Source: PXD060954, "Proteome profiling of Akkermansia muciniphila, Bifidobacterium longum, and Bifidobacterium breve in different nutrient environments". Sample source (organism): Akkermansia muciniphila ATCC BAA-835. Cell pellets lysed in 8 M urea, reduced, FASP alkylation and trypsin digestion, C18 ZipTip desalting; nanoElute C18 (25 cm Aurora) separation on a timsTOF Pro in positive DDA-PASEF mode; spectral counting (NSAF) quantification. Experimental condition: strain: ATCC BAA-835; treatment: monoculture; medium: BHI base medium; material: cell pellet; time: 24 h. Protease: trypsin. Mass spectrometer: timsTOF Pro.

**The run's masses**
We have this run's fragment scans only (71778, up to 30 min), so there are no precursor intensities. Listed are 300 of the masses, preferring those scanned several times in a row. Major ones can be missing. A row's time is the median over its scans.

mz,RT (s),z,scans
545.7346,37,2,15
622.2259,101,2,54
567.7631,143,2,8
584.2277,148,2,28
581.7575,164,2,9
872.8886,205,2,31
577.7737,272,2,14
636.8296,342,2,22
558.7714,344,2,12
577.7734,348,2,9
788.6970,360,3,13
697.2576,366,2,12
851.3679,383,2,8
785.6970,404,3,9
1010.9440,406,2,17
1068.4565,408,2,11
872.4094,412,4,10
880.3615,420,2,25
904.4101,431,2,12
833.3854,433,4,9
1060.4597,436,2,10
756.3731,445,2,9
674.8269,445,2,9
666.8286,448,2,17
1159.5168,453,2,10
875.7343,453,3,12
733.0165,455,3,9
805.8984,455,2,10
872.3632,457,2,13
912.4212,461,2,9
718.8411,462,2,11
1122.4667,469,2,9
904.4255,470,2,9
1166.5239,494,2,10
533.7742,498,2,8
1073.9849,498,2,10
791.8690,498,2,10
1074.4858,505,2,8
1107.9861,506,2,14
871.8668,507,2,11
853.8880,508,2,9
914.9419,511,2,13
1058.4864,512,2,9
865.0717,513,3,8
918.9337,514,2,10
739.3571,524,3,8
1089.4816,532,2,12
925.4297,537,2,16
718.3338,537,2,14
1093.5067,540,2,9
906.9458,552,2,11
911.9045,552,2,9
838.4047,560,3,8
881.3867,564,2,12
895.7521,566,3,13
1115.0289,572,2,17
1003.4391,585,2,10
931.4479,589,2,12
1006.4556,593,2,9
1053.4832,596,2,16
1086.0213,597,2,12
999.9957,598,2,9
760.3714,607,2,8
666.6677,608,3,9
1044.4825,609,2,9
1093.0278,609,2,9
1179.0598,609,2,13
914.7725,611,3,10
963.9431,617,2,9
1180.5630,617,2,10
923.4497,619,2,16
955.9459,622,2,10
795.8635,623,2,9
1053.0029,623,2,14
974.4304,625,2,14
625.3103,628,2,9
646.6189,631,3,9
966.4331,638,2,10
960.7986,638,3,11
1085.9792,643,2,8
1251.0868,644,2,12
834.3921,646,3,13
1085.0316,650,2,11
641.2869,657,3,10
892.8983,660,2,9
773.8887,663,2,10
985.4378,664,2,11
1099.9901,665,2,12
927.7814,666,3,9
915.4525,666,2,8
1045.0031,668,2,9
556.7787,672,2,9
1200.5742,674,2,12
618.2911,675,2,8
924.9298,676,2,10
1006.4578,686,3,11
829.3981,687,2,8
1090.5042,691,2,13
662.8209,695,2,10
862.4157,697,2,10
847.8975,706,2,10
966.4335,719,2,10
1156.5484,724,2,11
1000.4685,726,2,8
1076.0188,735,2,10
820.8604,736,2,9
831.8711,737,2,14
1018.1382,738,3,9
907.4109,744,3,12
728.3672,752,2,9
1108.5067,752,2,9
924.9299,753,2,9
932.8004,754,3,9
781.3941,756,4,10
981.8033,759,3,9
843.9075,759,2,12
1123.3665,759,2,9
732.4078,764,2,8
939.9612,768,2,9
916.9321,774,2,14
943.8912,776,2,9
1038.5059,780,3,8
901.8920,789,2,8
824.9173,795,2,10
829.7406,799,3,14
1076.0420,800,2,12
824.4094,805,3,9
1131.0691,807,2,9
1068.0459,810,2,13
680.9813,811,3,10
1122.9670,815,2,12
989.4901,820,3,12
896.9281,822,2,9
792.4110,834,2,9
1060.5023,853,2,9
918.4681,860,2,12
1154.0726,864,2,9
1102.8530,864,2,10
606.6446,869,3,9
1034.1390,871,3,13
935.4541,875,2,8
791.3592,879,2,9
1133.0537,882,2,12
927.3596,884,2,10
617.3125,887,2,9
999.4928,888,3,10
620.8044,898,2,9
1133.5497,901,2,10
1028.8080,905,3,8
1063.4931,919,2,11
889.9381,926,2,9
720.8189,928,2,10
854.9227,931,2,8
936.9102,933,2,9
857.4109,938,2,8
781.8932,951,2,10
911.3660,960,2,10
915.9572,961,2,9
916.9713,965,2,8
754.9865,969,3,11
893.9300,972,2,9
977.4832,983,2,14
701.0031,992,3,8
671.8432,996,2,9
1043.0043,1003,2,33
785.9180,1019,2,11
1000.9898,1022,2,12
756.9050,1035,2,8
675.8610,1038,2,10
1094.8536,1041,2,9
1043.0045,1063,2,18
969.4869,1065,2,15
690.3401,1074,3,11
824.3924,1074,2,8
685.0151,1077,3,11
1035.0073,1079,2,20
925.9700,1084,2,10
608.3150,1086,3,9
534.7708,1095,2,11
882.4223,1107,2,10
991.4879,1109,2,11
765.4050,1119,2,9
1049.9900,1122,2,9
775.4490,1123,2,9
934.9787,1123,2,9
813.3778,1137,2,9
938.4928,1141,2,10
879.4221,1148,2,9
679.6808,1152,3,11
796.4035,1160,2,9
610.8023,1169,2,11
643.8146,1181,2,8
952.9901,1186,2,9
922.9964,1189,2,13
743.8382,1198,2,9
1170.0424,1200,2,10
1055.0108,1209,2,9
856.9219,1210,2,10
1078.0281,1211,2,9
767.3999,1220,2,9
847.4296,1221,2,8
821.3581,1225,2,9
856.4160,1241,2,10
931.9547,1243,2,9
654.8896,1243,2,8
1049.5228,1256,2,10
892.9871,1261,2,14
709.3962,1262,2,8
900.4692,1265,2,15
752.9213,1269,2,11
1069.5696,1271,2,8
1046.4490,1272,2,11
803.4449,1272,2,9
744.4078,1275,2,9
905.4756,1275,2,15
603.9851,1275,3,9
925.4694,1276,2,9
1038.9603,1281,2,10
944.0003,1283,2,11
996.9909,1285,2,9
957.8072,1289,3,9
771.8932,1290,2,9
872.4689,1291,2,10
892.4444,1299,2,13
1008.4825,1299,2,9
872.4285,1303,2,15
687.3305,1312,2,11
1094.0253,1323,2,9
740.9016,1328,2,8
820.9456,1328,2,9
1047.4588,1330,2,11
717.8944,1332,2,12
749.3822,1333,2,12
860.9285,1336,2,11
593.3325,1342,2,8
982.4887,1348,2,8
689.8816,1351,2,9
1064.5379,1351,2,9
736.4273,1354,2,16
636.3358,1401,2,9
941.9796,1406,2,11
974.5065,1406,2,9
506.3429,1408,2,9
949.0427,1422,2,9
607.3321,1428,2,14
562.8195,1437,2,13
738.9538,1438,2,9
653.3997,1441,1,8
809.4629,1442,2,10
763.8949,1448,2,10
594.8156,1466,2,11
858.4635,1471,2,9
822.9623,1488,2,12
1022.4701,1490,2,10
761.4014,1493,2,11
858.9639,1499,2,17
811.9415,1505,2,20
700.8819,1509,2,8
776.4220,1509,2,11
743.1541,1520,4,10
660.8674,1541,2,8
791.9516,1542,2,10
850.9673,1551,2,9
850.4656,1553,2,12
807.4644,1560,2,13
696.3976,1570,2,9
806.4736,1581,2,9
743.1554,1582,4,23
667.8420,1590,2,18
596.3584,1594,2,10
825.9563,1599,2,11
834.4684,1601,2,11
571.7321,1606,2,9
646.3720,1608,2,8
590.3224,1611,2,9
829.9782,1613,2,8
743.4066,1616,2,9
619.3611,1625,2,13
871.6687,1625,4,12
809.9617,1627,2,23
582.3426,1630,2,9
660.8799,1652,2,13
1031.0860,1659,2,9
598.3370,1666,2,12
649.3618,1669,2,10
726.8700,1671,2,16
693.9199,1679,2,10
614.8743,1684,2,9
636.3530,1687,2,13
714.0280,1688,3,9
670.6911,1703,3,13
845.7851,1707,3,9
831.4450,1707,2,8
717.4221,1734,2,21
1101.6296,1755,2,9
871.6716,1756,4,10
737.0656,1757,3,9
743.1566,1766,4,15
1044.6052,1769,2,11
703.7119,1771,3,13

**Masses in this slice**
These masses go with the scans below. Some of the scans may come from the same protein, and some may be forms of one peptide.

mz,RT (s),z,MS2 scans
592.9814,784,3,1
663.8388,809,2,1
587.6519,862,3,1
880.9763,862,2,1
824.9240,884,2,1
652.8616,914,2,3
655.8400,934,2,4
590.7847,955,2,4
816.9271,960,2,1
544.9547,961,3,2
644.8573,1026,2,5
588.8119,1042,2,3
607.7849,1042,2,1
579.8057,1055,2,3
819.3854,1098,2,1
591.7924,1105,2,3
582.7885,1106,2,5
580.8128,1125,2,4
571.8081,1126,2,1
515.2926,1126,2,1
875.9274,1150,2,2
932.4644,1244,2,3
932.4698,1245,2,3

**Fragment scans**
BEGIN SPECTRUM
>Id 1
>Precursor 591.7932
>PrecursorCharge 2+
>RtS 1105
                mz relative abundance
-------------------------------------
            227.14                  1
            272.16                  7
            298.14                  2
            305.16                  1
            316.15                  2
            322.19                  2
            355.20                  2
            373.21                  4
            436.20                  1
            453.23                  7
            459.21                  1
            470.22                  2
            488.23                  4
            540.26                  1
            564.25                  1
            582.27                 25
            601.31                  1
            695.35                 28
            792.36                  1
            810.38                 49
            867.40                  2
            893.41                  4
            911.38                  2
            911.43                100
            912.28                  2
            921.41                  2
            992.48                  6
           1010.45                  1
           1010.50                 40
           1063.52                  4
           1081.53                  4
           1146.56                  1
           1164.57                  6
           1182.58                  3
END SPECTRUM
Marked peaks:
- 272.16: b3
- 298.14: VTD-H2O internal
- 305.16: y2-NH3
- 316.15: VTD internal
- 322.19: y2
- 355.20: b4-H2O
- 373.21: b4
- 436.20: y3-NH3
- 453.23: y3
- 459.21: TDIE internal
- 470.22: b5-H2O
- 488.23: b5
- 564.25: y4-H2O
- 582.27: y4
- 601.31: b6
- 695.35: y5
- 810.38: y6
- 893.41: y7-H2O
- 911.43: y7
- 992.48: y8-H2O
- 1010.50: y8
- 1063.52: y9-H2O
- 1081.53: y9
- 1182.58: prec
Matches:
1) TAVTDIEMFR	firm
Source protein: Elongation factor Tu (tuf, B2UQY9)

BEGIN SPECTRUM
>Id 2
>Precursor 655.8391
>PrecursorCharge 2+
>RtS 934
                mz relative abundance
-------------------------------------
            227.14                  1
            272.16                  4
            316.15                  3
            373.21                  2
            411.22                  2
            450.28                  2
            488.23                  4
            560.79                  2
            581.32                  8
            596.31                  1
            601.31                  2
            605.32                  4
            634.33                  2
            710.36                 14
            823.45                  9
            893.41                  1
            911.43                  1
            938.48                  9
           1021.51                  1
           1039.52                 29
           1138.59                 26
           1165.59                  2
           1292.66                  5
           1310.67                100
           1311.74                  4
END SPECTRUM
Compared with scan 1, this peptide measures about 128.09 Da heavier. Shared peaks include scan 1's b3, b5 and b6. Moved by the same mass: that scan's y2 to 450.28 (y3 here), y3 to 581.32 (y4 here), y4 to 710.36 (y5 here), y5 to 823.45 (y6 here), y6 to 938.48 (y7 here).
Marked peaks:
- 272.16: b3
- 316.15: VTD internal
- 450.28: y3
- 488.23: b5
- 560.79: y9-H2O^2
- 581.32: y4
- 596.31: y10-H2O^2
- 601.31: b6
- 605.32: y10^2
- 710.36: y5
- 823.45: y6
- 938.48: y7
- 1021.51: y8-H2O
- 1039.52: y8
- 1138.59: y9
- 1310.67: prec
Matches:
1) TAVTDIEMFRK	firm
Source protein: Elongation factor Tu (tuf, B2UQY9)

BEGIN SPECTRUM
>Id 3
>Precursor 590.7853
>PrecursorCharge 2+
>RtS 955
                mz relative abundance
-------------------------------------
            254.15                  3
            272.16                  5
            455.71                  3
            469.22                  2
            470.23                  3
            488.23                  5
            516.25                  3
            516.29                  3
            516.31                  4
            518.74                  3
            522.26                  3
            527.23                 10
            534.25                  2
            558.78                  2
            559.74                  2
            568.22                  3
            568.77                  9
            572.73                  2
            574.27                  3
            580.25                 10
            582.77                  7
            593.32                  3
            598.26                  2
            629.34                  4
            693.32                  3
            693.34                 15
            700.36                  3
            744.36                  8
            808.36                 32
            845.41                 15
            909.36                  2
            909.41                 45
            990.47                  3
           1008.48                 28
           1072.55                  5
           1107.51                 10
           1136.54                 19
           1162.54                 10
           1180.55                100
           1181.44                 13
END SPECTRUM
Relative to scan 1, the neutral mass is about 2.02 Da lighter. The peaks in common include scan 1's b3 and b5. Moved by the same mass: that scan's y4 to 580.25, y5 to 693.34, y6 to 808.36, y7 to 909.41, y8 to 1008.48.
Marked peaks:
- 254.15: b3-H2O
- 272.16: b3
- 469.22: y3
- 470.23: b5-H2O
- 488.23: b5
- 516.25: y4-CH4SO
- 580.25: y4
- 629.34: y5-CH4SO
- 693.34: y5
- 744.36: y6-CH4SO
- 808.36: y6
- 845.41: y7-CH4SO
- 909.41: y7
- 990.47: y8-H2O
- 1008.48: y8
Matches:
1) TAVTDIE(-h2o)M(ox)FR	good
Source protein: Elongation factor Tu (tuf, B2UQY9)

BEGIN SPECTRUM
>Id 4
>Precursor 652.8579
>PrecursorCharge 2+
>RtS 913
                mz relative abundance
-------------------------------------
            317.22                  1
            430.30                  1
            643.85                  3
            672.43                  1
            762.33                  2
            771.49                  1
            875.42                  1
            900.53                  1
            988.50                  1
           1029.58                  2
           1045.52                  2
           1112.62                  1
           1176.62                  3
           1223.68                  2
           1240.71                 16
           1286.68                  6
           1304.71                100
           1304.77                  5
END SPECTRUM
Marked peaks:
- 317.22: y3
- 430.30: y4
- 672.43: y6
- 762.33: b6
- 771.49: y7
- 875.42: b7
- 900.53: y8
- 988.50: b8
- 1029.58: y9
- 1045.52: b9
- 1112.62: y10-CH4SO
- 1176.62: y10
- 1304.71: prec
Matches:
1) KM(ox)EEVEIIGIK	good
Source protein: Elongation factor Tu (tuf, B2UQY9)

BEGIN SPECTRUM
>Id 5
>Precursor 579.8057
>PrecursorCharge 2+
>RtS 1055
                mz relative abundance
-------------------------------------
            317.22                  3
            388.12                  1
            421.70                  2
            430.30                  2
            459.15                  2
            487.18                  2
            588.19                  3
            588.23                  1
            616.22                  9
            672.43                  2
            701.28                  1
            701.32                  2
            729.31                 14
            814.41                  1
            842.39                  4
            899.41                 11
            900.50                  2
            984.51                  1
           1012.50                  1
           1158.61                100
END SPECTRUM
Marked peaks:
- 317.22: y3
- 430.30: y4
- 487.18: b4
- 588.23: a5
- 616.22: b5
- 672.43: y6
- 701.32: a6
- 729.31: b6
- 842.39: b7
- 899.41: b8
- 984.51: a9
- 1012.50: b9
- 1158.61: prec
Matches:
1) M(ox)EE(-h2o)VEIIGIK	tentative
2) M(ox)E(-h2o)EVEIIGIK	tentative
Localization is not certain.
Source protein: Elongation factor Tu (tuf, B2UQY9)

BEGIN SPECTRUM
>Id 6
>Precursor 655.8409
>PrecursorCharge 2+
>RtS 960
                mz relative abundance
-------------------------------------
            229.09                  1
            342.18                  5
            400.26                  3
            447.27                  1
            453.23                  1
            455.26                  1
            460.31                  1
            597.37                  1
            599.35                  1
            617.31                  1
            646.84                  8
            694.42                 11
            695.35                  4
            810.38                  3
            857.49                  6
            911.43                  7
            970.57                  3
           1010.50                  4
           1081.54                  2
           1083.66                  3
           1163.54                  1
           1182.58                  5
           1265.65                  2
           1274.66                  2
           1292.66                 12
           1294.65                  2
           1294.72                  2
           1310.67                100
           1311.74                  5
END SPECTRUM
Relative to scan 1, the neutral mass is about 128.10 Da heavier. Shared peaks include scan 1's y3, y5, y6, y7, y8 and y9. Moved by the same mass: that scan's b3 to 400.26 (b4 here).
Marked peaks:
- 400.26: b4
- 453.23: y3
- 646.84: prec-H2O^2
- 695.35: y5
- 810.38: y6
- 911.43: y7
- 1010.50: y8
- 1081.54: y9
- 1182.58: y10
- 1310.67: prec
Matches:
1) KTAVTDIEMFR	firm
Source protein: Elongation factor Tu (tuf, B2UQY9)

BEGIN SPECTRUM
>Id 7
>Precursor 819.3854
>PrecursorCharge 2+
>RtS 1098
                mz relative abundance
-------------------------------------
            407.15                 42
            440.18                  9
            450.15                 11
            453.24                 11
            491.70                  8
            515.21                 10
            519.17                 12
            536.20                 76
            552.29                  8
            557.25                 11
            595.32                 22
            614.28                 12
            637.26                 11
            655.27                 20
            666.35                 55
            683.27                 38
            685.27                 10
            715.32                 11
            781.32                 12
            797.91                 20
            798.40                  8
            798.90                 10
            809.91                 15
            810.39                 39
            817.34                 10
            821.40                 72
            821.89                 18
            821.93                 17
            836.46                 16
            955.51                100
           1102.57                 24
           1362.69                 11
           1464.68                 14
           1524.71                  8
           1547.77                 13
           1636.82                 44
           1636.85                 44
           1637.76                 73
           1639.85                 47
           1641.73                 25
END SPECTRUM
Marked peaks:
- 407.15: b3
- 519.17: b4-NH3
- 536.20: b4
- 655.27: a5
- 683.27: b5
- 955.51: y9
- 1102.57: y10
- 1637.76: prec
Matches:
1) NEYEFPGDDTPIIK	tentative
Source protein: Elongation factor Tu (tuf, B2UQY9), if the peptide is right

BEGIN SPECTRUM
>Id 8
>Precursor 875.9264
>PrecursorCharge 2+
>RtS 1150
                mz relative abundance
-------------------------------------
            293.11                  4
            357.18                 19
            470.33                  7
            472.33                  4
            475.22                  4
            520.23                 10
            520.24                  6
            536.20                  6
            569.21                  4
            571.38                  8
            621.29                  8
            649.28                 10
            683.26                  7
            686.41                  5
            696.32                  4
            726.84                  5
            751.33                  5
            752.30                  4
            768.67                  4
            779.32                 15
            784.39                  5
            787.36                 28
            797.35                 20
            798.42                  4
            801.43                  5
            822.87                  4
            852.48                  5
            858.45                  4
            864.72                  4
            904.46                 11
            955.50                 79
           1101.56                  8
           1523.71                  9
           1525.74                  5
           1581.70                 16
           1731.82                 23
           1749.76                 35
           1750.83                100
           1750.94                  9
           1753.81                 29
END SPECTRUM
Marked peaks:
- 357.18: b3
- 470.33: y4
- 520.24: b4
- 536.20: NEYE internal
- 571.38: y5
- 621.29: a5
- 649.28: b5
- 686.41: y6
- 779.32: b6-NH3
- 784.39: y7-NH3
- 801.43: y7
- 858.45: y8
- 955.50: y9
- 1523.71: y13
- 1750.83: prec
Matches:
1) LNEYEFPGDDTPIIK	firm
Source protein: Elongation factor Tu (tuf, B2UQY9)

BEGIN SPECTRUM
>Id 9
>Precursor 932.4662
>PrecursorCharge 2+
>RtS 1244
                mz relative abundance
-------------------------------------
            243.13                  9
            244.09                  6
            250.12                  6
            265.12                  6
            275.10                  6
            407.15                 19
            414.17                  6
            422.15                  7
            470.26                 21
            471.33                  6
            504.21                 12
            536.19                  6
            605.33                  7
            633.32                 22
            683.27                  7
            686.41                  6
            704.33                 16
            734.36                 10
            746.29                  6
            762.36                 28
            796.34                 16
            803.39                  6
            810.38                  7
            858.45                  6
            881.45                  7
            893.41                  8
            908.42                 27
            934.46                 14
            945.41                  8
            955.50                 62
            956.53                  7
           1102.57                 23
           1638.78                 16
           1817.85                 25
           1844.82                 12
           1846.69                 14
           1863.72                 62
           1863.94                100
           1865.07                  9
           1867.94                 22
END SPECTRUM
Relative to scan 8, this peptide measures about 113.08 Da heavier. The peaks in common include that scan's y6, y8 and y9. Shifted by that mass: scan 8's b3 to 470.26 (b4 here), b4 to 633.32 (b5 here), b5 to 762.36 (b6 here).
Marked peaks:
- 407.15: NEY internal
- 422.15: EYE internal
- 470.26: b4
- 605.33: a5
- 633.32: b5
- 686.41: y6
- 762.36: b6
- 810.38: y14-H2O^2
- 858.45: y8
- 955.50: y9
- 1102.57: y10
- 1863.94: prec
Matches:
1) LLNEYEFPGDDTPIIK	good
Source protein: Elongation factor Tu (tuf, B2UQY9)

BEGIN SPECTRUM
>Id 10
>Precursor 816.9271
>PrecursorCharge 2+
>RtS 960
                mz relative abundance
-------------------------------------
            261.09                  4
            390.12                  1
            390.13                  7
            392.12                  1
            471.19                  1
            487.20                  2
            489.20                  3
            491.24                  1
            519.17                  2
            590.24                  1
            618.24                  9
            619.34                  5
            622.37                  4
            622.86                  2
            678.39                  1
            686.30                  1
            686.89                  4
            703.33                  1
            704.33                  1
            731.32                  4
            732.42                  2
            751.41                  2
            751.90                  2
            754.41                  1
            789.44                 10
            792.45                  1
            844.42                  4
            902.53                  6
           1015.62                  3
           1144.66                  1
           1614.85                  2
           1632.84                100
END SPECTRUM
Marked peaks:
- 261.09: b2
- 390.13: b3
- 471.19: b4-H2O
- 487.20: EEVE internal
- 489.20: b4
- 491.24: y4
- 618.24: b5
- 619.34: y5
- 622.37: y11^2
- 686.89: y12^2
- 703.33: a6
- 731.32: b6
- 732.42: y6
- 751.41: y13^2
- 751.90: y13^2 iso1
- 789.44: y7
- 844.42: b7
- 902.53: y8
- 1015.62: y9
- 1144.66: y10
- 1632.84: prec
Matches:
1) MEEVEIIGIKDTQK	firm
Source protein: Elongation factor Tu (tuf, B2UQY9)

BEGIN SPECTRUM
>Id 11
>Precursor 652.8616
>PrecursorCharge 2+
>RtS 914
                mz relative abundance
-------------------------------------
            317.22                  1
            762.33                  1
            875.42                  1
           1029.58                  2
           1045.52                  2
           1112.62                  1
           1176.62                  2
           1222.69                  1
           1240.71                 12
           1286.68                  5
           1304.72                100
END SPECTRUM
The same precursor as scan 4 and at about the same time. Recurring here: that scan's b6, b7, b9, y3, y9 and y10.
Marked peaks:
- 317.22: y3
- 762.33: b6
- 875.42: b7
- 1029.58: y9
- 1045.52: b9
- 1112.62: y10-CH4SO
- 1176.62: y10
- 1304.72: prec
Matches:
1) KM(ox)EEVEIIGIK	good
Source protein: Elongation factor Tu (tuf, B2UQY9)

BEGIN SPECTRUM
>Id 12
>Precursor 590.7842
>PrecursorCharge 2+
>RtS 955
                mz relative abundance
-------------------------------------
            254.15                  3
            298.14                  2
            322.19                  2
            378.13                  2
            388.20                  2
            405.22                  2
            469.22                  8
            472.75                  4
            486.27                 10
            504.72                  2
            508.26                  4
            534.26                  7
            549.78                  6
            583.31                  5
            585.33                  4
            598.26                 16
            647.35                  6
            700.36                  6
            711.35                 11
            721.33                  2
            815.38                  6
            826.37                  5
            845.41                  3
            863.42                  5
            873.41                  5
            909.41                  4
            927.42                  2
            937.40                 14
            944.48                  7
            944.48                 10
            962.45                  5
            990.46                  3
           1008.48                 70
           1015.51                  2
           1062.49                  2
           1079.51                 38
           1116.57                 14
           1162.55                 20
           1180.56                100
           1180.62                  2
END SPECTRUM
Same precursor as scan 3 and at about the same time. A modification may sit on another residue here, which would move the fragments between the two sites. The peaks in common include scan 3's y3, y7 and y8.
Marked peaks:
- 254.15: b3-H2O
- 298.14: VT(-h2o)D internal
- 322.19: y2
- 405.22: y3-CH4SO
- 469.22: y3
- 534.26: y4-CH4SO
- 583.31: b6
- 598.26: y4
- 647.35: y5-CH4SO
- 711.35: y5
- 826.37: y6
- 845.41: y7-CH4SO
- 909.41: y7
- 944.48: y8-CH4SO
- 990.46: y8-H2O
- 1008.48: y8
- 1015.51: y9-CH4SO
- 1062.49: y9-NH3
- 1079.51: y9
- 1180.56: prec
Matches:
1) TAVT(-h2o)DIEM(ox)FR	fair
Source protein: Elongation factor Tu (tuf, B2UQY9), if the peptide is right

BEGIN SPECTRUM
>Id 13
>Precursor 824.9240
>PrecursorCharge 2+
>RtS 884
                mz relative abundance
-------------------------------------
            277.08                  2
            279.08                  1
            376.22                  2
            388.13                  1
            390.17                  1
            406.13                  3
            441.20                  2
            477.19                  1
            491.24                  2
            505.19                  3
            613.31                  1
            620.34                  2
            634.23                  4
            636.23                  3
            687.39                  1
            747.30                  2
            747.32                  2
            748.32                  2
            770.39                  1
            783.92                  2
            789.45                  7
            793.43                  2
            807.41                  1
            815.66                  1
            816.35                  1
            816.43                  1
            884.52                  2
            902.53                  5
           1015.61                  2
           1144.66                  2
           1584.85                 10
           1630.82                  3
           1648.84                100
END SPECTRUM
Relative to scan 10, this peptide measures about 15.99 Da heavier. Shared peaks include that scan's y4, y7, y8, y9 and y10. Moved by the same mass: that scan's b2 to 277.08, b3 to 406.13, b4 to 505.19, b5 to 634.23, b6 to 747.32.
Marked peaks:
- 277.08: b2
- 376.22: y3
- 406.13: b3
- 441.20: b4-CH4SO
- 491.24: y4
- 505.19: b4
- 634.23: b5
- 747.32: b6
- 789.45: y7
- 884.52: y8-H2O
- 902.53: y8
- 1015.61: y9
- 1144.66: y10
- 1648.84: prec
Matches:
1) M(ox)EEVEIIGIKDTQK	firm
Source protein: Elongation factor Tu (tuf, B2UQY9)

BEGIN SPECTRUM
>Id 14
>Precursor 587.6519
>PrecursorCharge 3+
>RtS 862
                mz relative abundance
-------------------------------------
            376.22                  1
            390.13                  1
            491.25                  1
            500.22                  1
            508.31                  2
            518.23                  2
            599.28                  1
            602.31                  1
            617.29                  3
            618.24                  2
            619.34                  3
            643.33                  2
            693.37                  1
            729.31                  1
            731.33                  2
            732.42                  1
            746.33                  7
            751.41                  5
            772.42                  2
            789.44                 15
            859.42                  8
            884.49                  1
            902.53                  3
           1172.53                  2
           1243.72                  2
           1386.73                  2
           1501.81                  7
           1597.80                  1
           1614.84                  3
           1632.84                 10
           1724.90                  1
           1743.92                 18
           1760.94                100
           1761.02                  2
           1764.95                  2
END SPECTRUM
Against scan 10, this peptide measures about 128.09 Da heavier. Recurring here: that scan's y4, y5, y6, y7, y8 and y13^2. Moved by the same mass: that scan's b3 to 518.23 (b4 here), b4 to 617.29 (b5 here), b5 to 746.33 (b6 here), b6 to 859.42 (b7 here).
Marked peaks:
- 376.22: y3
- 390.13: MEE internal
- 491.25: y4
- 500.22: b4-H2O
- 508.31: y9^2
- 518.23: b4
- 599.28: b5-H2O
- 602.31: y5-NH3
- 617.29: b5
- 619.34: y5
- 693.37: b12^2
- 729.31: b6-NH3
- 732.42: y6
- 746.33: b6
- 751.41: y13^2
- 772.42: y7-NH3
- 789.44: y7
- 859.42: b7
- 902.53: y8
- 1243.72: y11
- 1501.81: y13
- 1597.80: b14-NH3
- 1614.84: b14
- 1632.84: y14
- 1760.94: prec
Matches:
1) KMEEVEIIGIKDTQK	firm
Source protein: Elongation factor Tu (tuf, B2UQY9)

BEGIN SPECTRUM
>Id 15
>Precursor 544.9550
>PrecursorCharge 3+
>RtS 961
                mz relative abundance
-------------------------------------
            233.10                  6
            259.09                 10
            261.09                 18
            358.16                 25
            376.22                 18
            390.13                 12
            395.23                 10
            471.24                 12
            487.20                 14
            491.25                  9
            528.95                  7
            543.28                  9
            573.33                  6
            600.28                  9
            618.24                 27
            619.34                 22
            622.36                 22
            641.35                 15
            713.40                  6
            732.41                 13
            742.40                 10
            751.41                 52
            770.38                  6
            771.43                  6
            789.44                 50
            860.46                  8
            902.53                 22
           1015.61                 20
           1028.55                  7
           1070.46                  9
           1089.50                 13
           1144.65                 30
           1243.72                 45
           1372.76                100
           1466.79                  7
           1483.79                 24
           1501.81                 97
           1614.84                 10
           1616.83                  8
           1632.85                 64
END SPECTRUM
Same neutral mass as scan 10, at another charge and at about the same time. Shared peaks include that scan's y4, y5, y7, y8, y9, y10, y11^2 and y13^2.
Marked peaks:
- 259.09: EE internal
- 261.09: b2
- 358.16: EEV internal
- 376.22: y3
- 390.13: b3
- 395.23: y7^2
- 471.24: EVEI internal
- 487.20: EEVE internal
- 491.25: y4
- 618.24: b5
- 619.34: y5
- 622.36: y11^2
- 742.40: y13-H2O^2
- 751.41: y13^2
- 771.43: y7-H2O
- 789.44: y7
- 902.53: y8
- 1015.61: y9
- 1144.65: y10
- 1243.72: y11
- 1372.76: y12
- 1483.79: y13-H2O
- 1501.81: y13
- 1632.85: prec
Matches:
1) MEEVEIIGIKDTQK	firm
Source protein: Elongation factor Tu (tuf, B2UQY9)

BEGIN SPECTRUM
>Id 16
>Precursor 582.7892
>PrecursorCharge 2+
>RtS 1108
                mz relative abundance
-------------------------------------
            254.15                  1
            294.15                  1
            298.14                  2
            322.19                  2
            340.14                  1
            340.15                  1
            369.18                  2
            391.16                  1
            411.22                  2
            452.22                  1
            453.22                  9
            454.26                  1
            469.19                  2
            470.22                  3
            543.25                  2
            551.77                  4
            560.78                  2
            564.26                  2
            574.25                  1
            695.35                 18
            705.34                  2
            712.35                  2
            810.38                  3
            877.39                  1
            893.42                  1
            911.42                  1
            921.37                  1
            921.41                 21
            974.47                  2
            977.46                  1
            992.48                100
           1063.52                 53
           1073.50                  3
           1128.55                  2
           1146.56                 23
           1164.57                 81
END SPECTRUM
Against scan 3, the neutral mass is about 15.99 Da lighter. Shifted by that mass: that scan's y3 to 453.22, y7 to 893.42, y8 to 992.48.
Marked peaks:
- 254.15: b3-H2O
- 298.14: VT(-h2o)D internal
- 322.19: y2
- 369.18: AVT(-h2o)D internal
- 411.22: VT(-h2o)DI internal
- 452.22: b5-H2O
- 453.22: y3
- 470.22: b5
- 564.26: y4-H2O
- 695.35: y5
- 712.35: b7
- 810.38: y6
- 893.42: y7
- 974.47: y8-H2O
- 992.48: y8
- 1063.52: y9
- 1164.57: prec
Matches:
1) TAVT(-h2o)DIEMFR	tentative
Source protein: Elongation factor Tu (tuf, B2UQY9), if the peptide is right

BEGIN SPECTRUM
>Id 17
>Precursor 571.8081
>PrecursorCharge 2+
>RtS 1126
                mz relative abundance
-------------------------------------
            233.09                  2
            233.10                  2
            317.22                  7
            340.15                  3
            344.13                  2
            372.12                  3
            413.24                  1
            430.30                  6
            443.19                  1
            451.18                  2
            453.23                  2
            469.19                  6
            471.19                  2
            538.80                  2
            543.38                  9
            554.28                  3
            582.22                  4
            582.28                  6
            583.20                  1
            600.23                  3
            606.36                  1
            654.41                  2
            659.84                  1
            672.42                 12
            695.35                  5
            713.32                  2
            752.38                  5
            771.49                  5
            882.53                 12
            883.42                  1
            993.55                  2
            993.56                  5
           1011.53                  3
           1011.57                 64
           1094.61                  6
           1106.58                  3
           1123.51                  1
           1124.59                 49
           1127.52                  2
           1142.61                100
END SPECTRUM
Compared with scan 4, the neutral mass is about 162.10 Da lighter. Recurring here: scan 4's y3, y4, y6 and y7. Shifted by that mass: that scan's b6 to 600.23 (b5 here), b7 to 713.32 (b6 here), b9 to 883.42 (b8 here).
Marked peaks:
- 233.09: a2
- 317.22: y3
- 340.15: EE(-h2o)V internal
- 344.13: a3
- 372.12: b3
- 413.24: EIIG internal
- 430.30: y4
- 453.23: E(-h2o)VEI internal
- 469.19: EE(-h2o)VE internal
- 471.19: b4
- 543.38: y5
- 582.22: b5-H2O
- 600.23: b5
- 654.41: y6-H2O
- 672.42: y6
- 713.32: b6
- 771.49: y7
- 882.53: y8
- 883.42: b8
- 993.56: y9-H2O
- 1011.57: y9
- 1142.61: prec
Matches:
1) MEE(-h2o)VEIIGIK	fair
2) ME(-h2o)EVEIIGIK	speculative
Localization is not certain.
Source protein: Elongation factor Tu (tuf, B2UQY9)

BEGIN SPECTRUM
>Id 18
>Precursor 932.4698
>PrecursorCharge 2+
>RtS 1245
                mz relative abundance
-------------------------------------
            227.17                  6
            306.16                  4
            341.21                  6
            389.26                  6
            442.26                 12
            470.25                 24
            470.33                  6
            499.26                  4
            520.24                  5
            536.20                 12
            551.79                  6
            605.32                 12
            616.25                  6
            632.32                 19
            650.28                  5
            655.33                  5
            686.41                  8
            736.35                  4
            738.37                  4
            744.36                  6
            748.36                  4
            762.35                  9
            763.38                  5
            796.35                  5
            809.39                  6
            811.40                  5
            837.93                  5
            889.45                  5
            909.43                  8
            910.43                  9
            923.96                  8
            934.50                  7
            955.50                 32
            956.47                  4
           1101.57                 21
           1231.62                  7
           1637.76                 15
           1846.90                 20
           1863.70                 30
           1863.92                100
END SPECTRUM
Same precursor as scan 9 and at about the same time. Recurring here: scan 9's b4, y6 and y9.
Marked peaks:
- 227.17: b2
- 442.26: a4
- 470.25: b4
- 470.33: y4
- 520.24: LNEY internal
- 536.20: NEYE internal
- 551.79: y10^2
- 686.41: y6
- 744.36: b6-H2O
- 909.43: b7
- 910.43: b7 iso1
- 923.96: prec-NH3^2
- 955.50: y9
- 1231.62: y11
- 1637.76: y14
- 1863.92: prec
Matches:
1) LLNEYEFPGDDTPIIK	good
Source protein: Elongation factor Tu (tuf, B2UQY9)

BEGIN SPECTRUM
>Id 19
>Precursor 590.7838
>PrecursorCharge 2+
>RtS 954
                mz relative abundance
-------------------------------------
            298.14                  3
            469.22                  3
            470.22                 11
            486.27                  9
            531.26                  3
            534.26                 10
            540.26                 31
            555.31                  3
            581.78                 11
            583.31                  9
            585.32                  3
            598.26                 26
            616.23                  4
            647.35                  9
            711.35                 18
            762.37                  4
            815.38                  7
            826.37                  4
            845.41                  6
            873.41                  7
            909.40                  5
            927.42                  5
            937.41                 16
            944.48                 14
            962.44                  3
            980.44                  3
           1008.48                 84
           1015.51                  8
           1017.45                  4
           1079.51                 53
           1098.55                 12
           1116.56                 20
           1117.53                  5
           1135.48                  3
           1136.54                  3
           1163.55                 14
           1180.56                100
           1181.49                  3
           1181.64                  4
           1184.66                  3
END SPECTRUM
Same precursor as scan 3 and at about the same time. A modification may sit on another residue here, which would move the fragments between the two sites. The peaks in common include that scan's y3, y7 and y8.
Marked peaks:
- 298.14: VT(-h2o)D internal
- 469.22: y3
- 470.22: b5
- 531.26: y9-H2O^2
- 534.26: y4-CH4SO
- 540.26: y9^2
- 555.31: a6
- 581.78: prec-H2O^2
- 583.31: b6
- 598.26: y4
- 647.35: y5-CH4SO
- 711.35: y5
- 762.37: y6-CH4SO
- 826.37: y6
- 845.41: y7-CH4SO
- 909.40: y7
- 944.48: y8-CH4SO
- 1008.48: y8
- 1015.51: y9-CH4SO
- 1079.51: y9
- 1180.56: prec
Matches:
1) TAVT(-h2o)DIEM(ox)FR	fair
Source protein: Elongation factor Tu (tuf, B2UQY9), if the peptide is right

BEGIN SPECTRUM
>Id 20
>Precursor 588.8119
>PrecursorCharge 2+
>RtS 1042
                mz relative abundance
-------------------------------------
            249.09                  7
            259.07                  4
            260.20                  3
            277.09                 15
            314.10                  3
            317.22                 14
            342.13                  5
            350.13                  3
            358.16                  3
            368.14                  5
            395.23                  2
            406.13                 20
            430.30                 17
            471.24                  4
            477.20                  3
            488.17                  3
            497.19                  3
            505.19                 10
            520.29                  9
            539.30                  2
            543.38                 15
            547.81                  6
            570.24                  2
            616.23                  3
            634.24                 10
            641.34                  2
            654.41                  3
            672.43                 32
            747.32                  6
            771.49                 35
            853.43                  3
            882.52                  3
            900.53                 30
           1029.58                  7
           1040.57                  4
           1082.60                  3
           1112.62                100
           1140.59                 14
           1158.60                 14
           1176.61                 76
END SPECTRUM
Against scan 4, the neutral mass is about 128.09 Da lighter. Shared peaks include scan 4's y3, y4, y6, y7, y8 and y9. Shifted by that mass: scan 4's b6 to 634.24 (b5 here), b7 to 747.32 (b6 here).
Marked peaks:
- 249.09: a2
- 259.07: b2-H2O
- 260.20: y2
- 277.09: b2
- 317.22: y3
- 342.13: b3-CH4SO
- 406.13: b3
- 430.30: y4
- 471.24: EVEI internal
- 477.20: a4
- 505.19: b4
- 543.38: y5
- 570.24: b5-CH4SO
- 616.23: b5-H2O
- 634.24: b5
- 654.41: y6-H2O
- 672.43: y6
- 747.32: b6
- 771.49: y7
- 853.43: b8-CH4SO
- 882.52: y8-H2O
- 900.53: y8
- 1029.58: y9
- 1176.61: prec
Matches:
1) M(ox)EEVEIIGIK	firm
Source protein: Elongation factor Tu (tuf, B2UQY9)

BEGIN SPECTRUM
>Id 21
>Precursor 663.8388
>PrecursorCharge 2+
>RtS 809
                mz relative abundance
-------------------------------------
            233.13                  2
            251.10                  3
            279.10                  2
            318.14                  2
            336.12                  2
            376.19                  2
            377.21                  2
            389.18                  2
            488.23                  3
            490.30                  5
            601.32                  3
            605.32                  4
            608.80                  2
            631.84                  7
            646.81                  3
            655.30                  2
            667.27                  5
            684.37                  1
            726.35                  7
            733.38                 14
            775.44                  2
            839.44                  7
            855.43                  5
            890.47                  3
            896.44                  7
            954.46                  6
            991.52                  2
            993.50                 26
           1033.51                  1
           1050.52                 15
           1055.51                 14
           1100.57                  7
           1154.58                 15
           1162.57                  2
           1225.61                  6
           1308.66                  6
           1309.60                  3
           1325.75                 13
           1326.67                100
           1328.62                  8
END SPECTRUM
Relative to scan 2, this peptide measures about 16.00 Da heavier. The peaks in common include that scan's b5 and b6. Moved by the same mass: scan 2's y5 to 726.35, y6 to 839.44, y7 to 954.46, y8 to 1055.51, y9 to 1154.58.
Marked peaks:
- 488.23: b5
- 601.32: b6
- 631.84: prec-CH4SO^2
- 726.35: y5
- 775.44: y6-CH4SO
- 839.44: y6
- 890.47: y7-CH4SO
- 954.46: y7
- 1055.51: y8
- 1154.58: y9
- 1162.57: b10-H2O
- 1225.61: y10
- 1326.67: prec
Matches:
1) TAVTDIEM(ox)FRK	firm
Source protein: Elongation factor Tu (tuf, B2UQY9)
Looks chimeric with: DYGPYAGDITTR (2+, m/z 664.81): b3 336.12, y3 377.21, y4 490.30, y5 605.32, b6 667.27, y7 733.38, y8 896.44, y9 993.50, y10 1050.52

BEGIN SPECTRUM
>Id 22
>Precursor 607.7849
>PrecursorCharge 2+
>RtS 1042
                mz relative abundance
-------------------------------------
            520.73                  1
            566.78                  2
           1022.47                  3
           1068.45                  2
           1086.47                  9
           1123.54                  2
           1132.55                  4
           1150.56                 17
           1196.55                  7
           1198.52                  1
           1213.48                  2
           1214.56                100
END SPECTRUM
Marked peaks: none made
Matches: unassigned

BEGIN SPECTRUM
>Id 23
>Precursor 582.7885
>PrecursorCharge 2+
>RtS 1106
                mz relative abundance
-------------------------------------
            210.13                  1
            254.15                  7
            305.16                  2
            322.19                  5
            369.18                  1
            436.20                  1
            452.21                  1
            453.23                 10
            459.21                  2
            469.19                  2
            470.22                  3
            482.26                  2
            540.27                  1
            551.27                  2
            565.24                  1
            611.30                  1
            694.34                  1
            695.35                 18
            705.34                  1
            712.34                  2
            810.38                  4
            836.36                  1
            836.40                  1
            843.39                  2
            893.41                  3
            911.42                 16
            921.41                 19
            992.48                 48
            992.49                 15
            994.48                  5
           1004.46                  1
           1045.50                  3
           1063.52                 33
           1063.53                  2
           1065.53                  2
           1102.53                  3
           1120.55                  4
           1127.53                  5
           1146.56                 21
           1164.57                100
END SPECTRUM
Marked peaks: none made
Matches: unidentified

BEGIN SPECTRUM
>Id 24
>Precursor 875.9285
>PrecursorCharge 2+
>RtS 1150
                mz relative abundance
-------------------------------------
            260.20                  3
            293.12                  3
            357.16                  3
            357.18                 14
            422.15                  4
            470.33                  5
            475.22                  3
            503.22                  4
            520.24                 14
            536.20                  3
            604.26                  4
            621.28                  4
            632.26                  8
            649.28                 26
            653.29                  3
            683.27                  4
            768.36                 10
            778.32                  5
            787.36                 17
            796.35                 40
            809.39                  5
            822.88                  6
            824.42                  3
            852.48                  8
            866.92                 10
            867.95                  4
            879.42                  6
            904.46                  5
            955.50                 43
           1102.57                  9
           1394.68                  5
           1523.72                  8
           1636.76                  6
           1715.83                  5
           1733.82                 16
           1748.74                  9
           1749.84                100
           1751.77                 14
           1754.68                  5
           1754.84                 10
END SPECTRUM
The same precursor as scan 8 and at about the same time. Shared peaks include scan 8's b3, b4, b5, y4, y9 and y13.
Marked peaks:
- 260.20: y2
- 357.18: b3
- 422.15: EYE internal
- 470.33: y4
- 503.22: b4-NH3
- 520.24: b4
- 536.20: NEYE internal
- 632.26: b5-NH3
- 649.28: b5
- 768.36: a6
- 796.35: b6
- 866.92: prec-H2O^2
- 955.50: y9
- 1102.57: y10
- 1394.68: y12
- 1523.72: y13
Matches:
1) LNEYEFPGDDTPIIK	firm
Source protein: Elongation factor Tu (tuf, B2UQY9)

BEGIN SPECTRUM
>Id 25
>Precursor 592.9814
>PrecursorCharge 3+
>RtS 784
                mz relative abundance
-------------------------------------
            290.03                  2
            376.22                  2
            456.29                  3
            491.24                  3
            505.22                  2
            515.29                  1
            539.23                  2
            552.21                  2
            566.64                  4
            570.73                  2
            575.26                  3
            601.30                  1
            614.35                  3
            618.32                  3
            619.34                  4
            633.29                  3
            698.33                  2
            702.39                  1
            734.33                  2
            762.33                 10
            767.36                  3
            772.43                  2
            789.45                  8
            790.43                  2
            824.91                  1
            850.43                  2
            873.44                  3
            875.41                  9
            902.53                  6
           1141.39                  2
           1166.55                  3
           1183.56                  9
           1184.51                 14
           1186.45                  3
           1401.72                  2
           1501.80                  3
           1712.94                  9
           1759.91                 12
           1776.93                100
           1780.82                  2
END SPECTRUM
Compared with scan 14, this peptide measures about 15.99 Da heavier. The peaks in common include scan 14's y3, y4, y5, y7, y8 and y13. Shifted by that mass: scan 14's b5 to 633.29, b6 to 762.33, b7 to 875.41.
Marked peaks:
- 376.22: y3
- 491.24: y4
- 619.34: y5
- 633.29: b5
- 762.33: b6
- 772.43: y7-NH3
- 789.45: y7
- 824.91: y14^2
- 875.41: b7
- 902.53: y8
- 1401.72: b12
- 1501.80: y13
- 1776.93: prec
Matches:
1) KM(ox)EEVEIIGIKDTQK	firm
Source protein: Elongation factor Tu (tuf, B2UQY9)

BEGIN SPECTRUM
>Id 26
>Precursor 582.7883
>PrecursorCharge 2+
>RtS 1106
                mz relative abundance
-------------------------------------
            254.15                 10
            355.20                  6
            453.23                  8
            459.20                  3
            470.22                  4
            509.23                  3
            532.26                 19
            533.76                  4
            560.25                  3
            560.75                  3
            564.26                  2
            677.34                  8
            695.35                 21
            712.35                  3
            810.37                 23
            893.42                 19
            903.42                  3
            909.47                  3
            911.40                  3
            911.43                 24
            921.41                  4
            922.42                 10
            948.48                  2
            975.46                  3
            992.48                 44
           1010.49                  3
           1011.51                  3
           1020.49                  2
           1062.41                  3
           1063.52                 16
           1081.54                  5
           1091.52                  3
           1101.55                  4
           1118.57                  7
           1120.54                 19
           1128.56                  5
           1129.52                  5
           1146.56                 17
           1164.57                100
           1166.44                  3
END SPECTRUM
Marked peaks:
- 254.15: b3-H2O
- 355.20: b4
- 453.23: y3
- 470.22: b5
- 564.26: y4-H2O
- 677.34: y5-H2O
- 695.35: y5
- 712.35: b7
- 810.37: y6
- 893.42: y7
- 975.46: y8-NH3
- 992.48: y8
- 1063.52: y9
- 1164.57: prec
Matches:
1) TAVT(-h2o)DIEMFR	tentative
2) T(-h2o)AVTDIEMFR	speculative
Localization is not certain.
Source protein: Elongation factor Tu (tuf, B2UQY9), if the peptide is right

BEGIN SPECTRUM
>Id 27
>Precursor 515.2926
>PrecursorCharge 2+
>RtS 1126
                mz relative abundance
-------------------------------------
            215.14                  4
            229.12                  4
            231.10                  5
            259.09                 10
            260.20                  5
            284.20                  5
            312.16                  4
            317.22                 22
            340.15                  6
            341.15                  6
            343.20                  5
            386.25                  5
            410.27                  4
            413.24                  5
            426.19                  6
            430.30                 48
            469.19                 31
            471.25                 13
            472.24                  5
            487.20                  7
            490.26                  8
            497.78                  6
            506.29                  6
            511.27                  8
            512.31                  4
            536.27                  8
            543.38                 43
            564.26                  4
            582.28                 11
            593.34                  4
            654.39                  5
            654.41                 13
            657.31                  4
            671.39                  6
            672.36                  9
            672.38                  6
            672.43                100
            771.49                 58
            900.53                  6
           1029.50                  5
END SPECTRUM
Compared with scan 20, the neutral mass is about 147.04 Da lighter. Recurring here: that scan's y3, y4, y5, y6, y7 and y8. Moved by the same mass: that scan's b3 to 259.09 (b2 here), b5 to 487.20 (b4 here).
Marked peaks:
- 229.12: EV internal
- 231.10: a2
- 259.09: b2
- 284.20: IIG internal
- 317.22: y3
- 340.15: b3-H2O
- 386.25: y7^2
- 413.24: EIIG internal
- 430.30: y4
- 469.19: b4-H2O
- 487.20: b4
- 506.29: prec-H2O^2
- 543.38: y5
- 582.28: b5-H2O
- 654.41: y6-H2O
- 672.43: y6
- 771.49: y7
- 900.53: y8
Matches:
1) EEVEIIGIK	firm
Source protein: Elongation factor Tu (tuf, B2UQY9)

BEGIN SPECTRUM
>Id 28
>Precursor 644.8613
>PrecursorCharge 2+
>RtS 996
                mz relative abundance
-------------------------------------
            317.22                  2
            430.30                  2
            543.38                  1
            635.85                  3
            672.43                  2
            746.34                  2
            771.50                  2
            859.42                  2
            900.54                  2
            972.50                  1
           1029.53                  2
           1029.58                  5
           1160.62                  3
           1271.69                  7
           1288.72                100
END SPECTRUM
Against scan 4, the neutral mass is about 15.99 Da lighter. Recurring here: scan 4's y3, y4, y6, y7, y8 and y9. Moved by the same mass: that scan's b6 to 746.34, b7 to 859.42, b8 to 972.50, b9 to 1029.53, y10 to 1160.62.
Marked peaks:
- 317.22: y3
- 430.30: y4
- 543.38: y5
- 635.85: prec-H2O^2
- 672.43: y6
- 746.34: b6
- 771.50: y7
- 859.42: b7
- 900.54: y8
- 972.50: b8
- 1029.53: b9
- 1029.58: y9
- 1160.62: y10
- 1288.72: prec
Matches:
1) KMEEVEIIGIK	firm
Source protein: Elongation factor Tu (tuf, B2UQY9)

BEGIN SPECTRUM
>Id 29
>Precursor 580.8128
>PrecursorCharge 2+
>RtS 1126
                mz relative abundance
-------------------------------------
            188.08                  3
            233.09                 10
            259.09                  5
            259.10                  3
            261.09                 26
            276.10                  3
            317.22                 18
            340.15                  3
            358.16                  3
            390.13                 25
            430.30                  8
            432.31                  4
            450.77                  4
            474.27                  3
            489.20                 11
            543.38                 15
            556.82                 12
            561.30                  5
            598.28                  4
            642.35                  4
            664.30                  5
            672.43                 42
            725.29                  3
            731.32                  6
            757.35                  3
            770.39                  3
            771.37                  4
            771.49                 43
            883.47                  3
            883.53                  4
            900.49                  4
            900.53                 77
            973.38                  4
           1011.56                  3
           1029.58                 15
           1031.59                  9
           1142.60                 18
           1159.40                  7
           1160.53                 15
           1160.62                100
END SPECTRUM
Compared with scan 20, this peptide measures about 16.00 Da lighter. Recurring here: scan 20's y3, y4, y5, y6, y7, y8 and y9. Shifted by that mass: scan 20's b2 to 261.09, b3 to 390.13, b4 to 489.20, b6 to 731.32.
Marked peaks:
- 233.09: a2
- 259.09: EE internal
- 261.09: b2
- 317.22: y3
- 340.15: EEV-H2O internal
- 358.16: EEV internal
- 390.13: b3
- 430.30: y4
- 450.77: y8^2
- 489.20: b4
- 543.38: y5
- 672.43: y6
- 731.32: b6
- 771.49: y7
- 900.53: y8
- 1011.56: y9-H2O
- 1029.58: y9
- 1160.62: prec
Matches:
1) MEEVEIIGIK	firm
Source protein: Elongation factor Tu (tuf, B2UQY9)

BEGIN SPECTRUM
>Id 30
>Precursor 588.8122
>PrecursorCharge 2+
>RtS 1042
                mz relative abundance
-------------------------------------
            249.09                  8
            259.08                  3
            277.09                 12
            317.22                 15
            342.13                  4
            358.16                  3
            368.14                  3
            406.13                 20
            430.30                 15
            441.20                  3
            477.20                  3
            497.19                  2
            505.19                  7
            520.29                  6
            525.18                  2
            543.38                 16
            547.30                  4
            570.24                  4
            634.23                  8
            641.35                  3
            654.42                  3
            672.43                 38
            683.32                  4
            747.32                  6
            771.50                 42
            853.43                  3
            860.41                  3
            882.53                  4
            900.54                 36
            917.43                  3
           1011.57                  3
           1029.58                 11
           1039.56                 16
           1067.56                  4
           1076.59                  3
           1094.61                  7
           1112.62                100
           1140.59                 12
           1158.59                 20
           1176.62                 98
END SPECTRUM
The same precursor as scan 20 and at about the same time. Shared peaks include that scan's b6, y3, y4, y5, y6, y7, y8 and y9.
Marked peaks:
- 249.09: a2
- 259.08: b2-H2O
- 277.09: b2
- 317.22: y3
- 342.13: b3-CH4SO
- 358.16: EEV internal
- 406.13: b3
- 430.30: y4
- 441.20: b4-CH4SO
- 477.20: a4
- 505.19: b4
- 543.38: y5
- 570.24: b5-CH4SO
- 634.23: b5
- 654.42: y6-H2O
- 672.43: y6
- 683.32: b6-CH4SO
- 747.32: b6
- 771.50: y7
- 853.43: b8-CH4SO
- 860.41: b7
- 882.53: y8-H2O
- 900.54: y8
- 917.43: b8
- 1011.57: y9-H2O
- 1029.58: y9
- 1176.62: prec
Matches:
1) M(ox)EEVEIIGIK	firm
Source protein: Elongation factor Tu (tuf, B2UQY9)

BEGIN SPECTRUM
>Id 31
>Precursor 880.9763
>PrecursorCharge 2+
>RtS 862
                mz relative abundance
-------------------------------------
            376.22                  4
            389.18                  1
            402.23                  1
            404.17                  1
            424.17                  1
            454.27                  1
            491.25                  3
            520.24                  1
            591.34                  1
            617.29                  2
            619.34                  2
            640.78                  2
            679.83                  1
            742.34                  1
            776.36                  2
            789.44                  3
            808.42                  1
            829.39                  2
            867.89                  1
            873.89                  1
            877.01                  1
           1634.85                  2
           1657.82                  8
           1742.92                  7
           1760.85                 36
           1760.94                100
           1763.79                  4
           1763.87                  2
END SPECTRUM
Same neutral mass as scan 14, in a different charge state and at about the same time. The peaks in common include scan 14's b5, y3, y4, y5 and y7.
Marked peaks:
- 376.22: y3
- 491.25: y4
- 617.29: b5
- 619.34: y5
- 789.44: y7
- 808.42: y14-NH3^2
- 1760.94: prec
Matches:
1) KMEEVEIIGIKDTQK	good
Source protein: Elongation factor Tu (tuf, B2UQY9)

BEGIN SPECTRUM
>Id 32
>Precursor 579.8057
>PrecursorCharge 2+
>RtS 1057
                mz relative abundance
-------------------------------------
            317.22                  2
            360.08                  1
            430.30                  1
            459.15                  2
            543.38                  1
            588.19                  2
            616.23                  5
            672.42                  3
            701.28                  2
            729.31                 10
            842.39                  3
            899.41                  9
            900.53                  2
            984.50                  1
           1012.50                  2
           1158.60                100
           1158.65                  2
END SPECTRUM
Compared with scan 20, this peptide measures about 18.01 Da lighter. The peaks in common include that scan's y3, y4, y5, y6 and y8. Shifted by that mass: scan 20's b5 to 616.23, b6 to 729.31.
Marked peaks:
- 317.22: y3
- 430.30: y4
- 543.38: y5
- 616.23: b5
- 672.42: y6
- 729.31: b6
- 842.39: b7
- 899.41: b8
- 900.53: y8
- 984.50: a9
- 1012.50: b9
- 1158.60: prec
Matches:
1) M(ox)E(-h2o)EVEIIGIK	fair
2) M(ox)EE(-h2o)VEIIGIK	speculative
Localization is not certain.
Source protein: Elongation factor Tu (tuf, B2UQY9)

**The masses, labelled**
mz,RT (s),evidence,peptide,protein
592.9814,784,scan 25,KM(ox)EEVEIIGIKDTQK,tuf
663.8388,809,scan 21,TAVTDIEM(ox)FRK,tuf
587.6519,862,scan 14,KMEEVEIIGIKDTQK,tuf
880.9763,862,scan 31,KMEEVEIIGIKDTQK,tuf
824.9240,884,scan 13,M(ox)EEVEIIGIKDTQK,tuf
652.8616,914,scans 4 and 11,KM(ox)EEVEIIGIK,tuf
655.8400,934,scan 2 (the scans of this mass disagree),TAVTDIEMFRK,tuf
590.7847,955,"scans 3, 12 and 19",TAVTDIE(-h2o)M(ox)FR,tuf
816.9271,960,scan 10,MEEVEIIGIKDTQK,tuf
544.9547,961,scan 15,MEEVEIIGIKDTQK,tuf
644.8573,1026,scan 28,KMEEVEIIGIK,tuf
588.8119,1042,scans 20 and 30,M(ox)EEVEIIGIK,tuf
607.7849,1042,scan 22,unknown,-
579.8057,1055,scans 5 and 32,M(ox)E(-h2o)EVEIIGIK (site uncertain),tuf
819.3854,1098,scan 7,NEYEFPGDDTPIIK (uncertain),"tuf, if the peptide is right"
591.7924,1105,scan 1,TAVTDIEMFR,tuf
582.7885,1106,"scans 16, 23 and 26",TAVT(-h2o)DIEMFR (uncertain),"tuf, if the peptide is right"
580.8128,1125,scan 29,MEEVEIIGIK,tuf
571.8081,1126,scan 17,MEE(-h2o)VEIIGIK (site uncertain),tuf
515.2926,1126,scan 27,EEVEIIGIK,tuf
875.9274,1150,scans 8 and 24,LNEYEFPGDDTPIIK,tuf
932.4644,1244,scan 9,LLNEYEFPGDDTPIIK,tuf
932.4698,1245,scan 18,LLNEYEFPGDDTPIIK,tuf

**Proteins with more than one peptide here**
- Scans 1, 2, 3, 4, 5, 6, 8, 9, 10, 11, 13, 14, 15, 17, 18, 20, 21, 24, 25, 27, 28, 29, 30, 31 and 32: 10 peptides of Elongation factor Tu (tuf, B2UQY9). These scans cover residues 157-172 and 239-264 of its 394 residues. Scans 7, 12, 16, 19 and 26 may belong here too.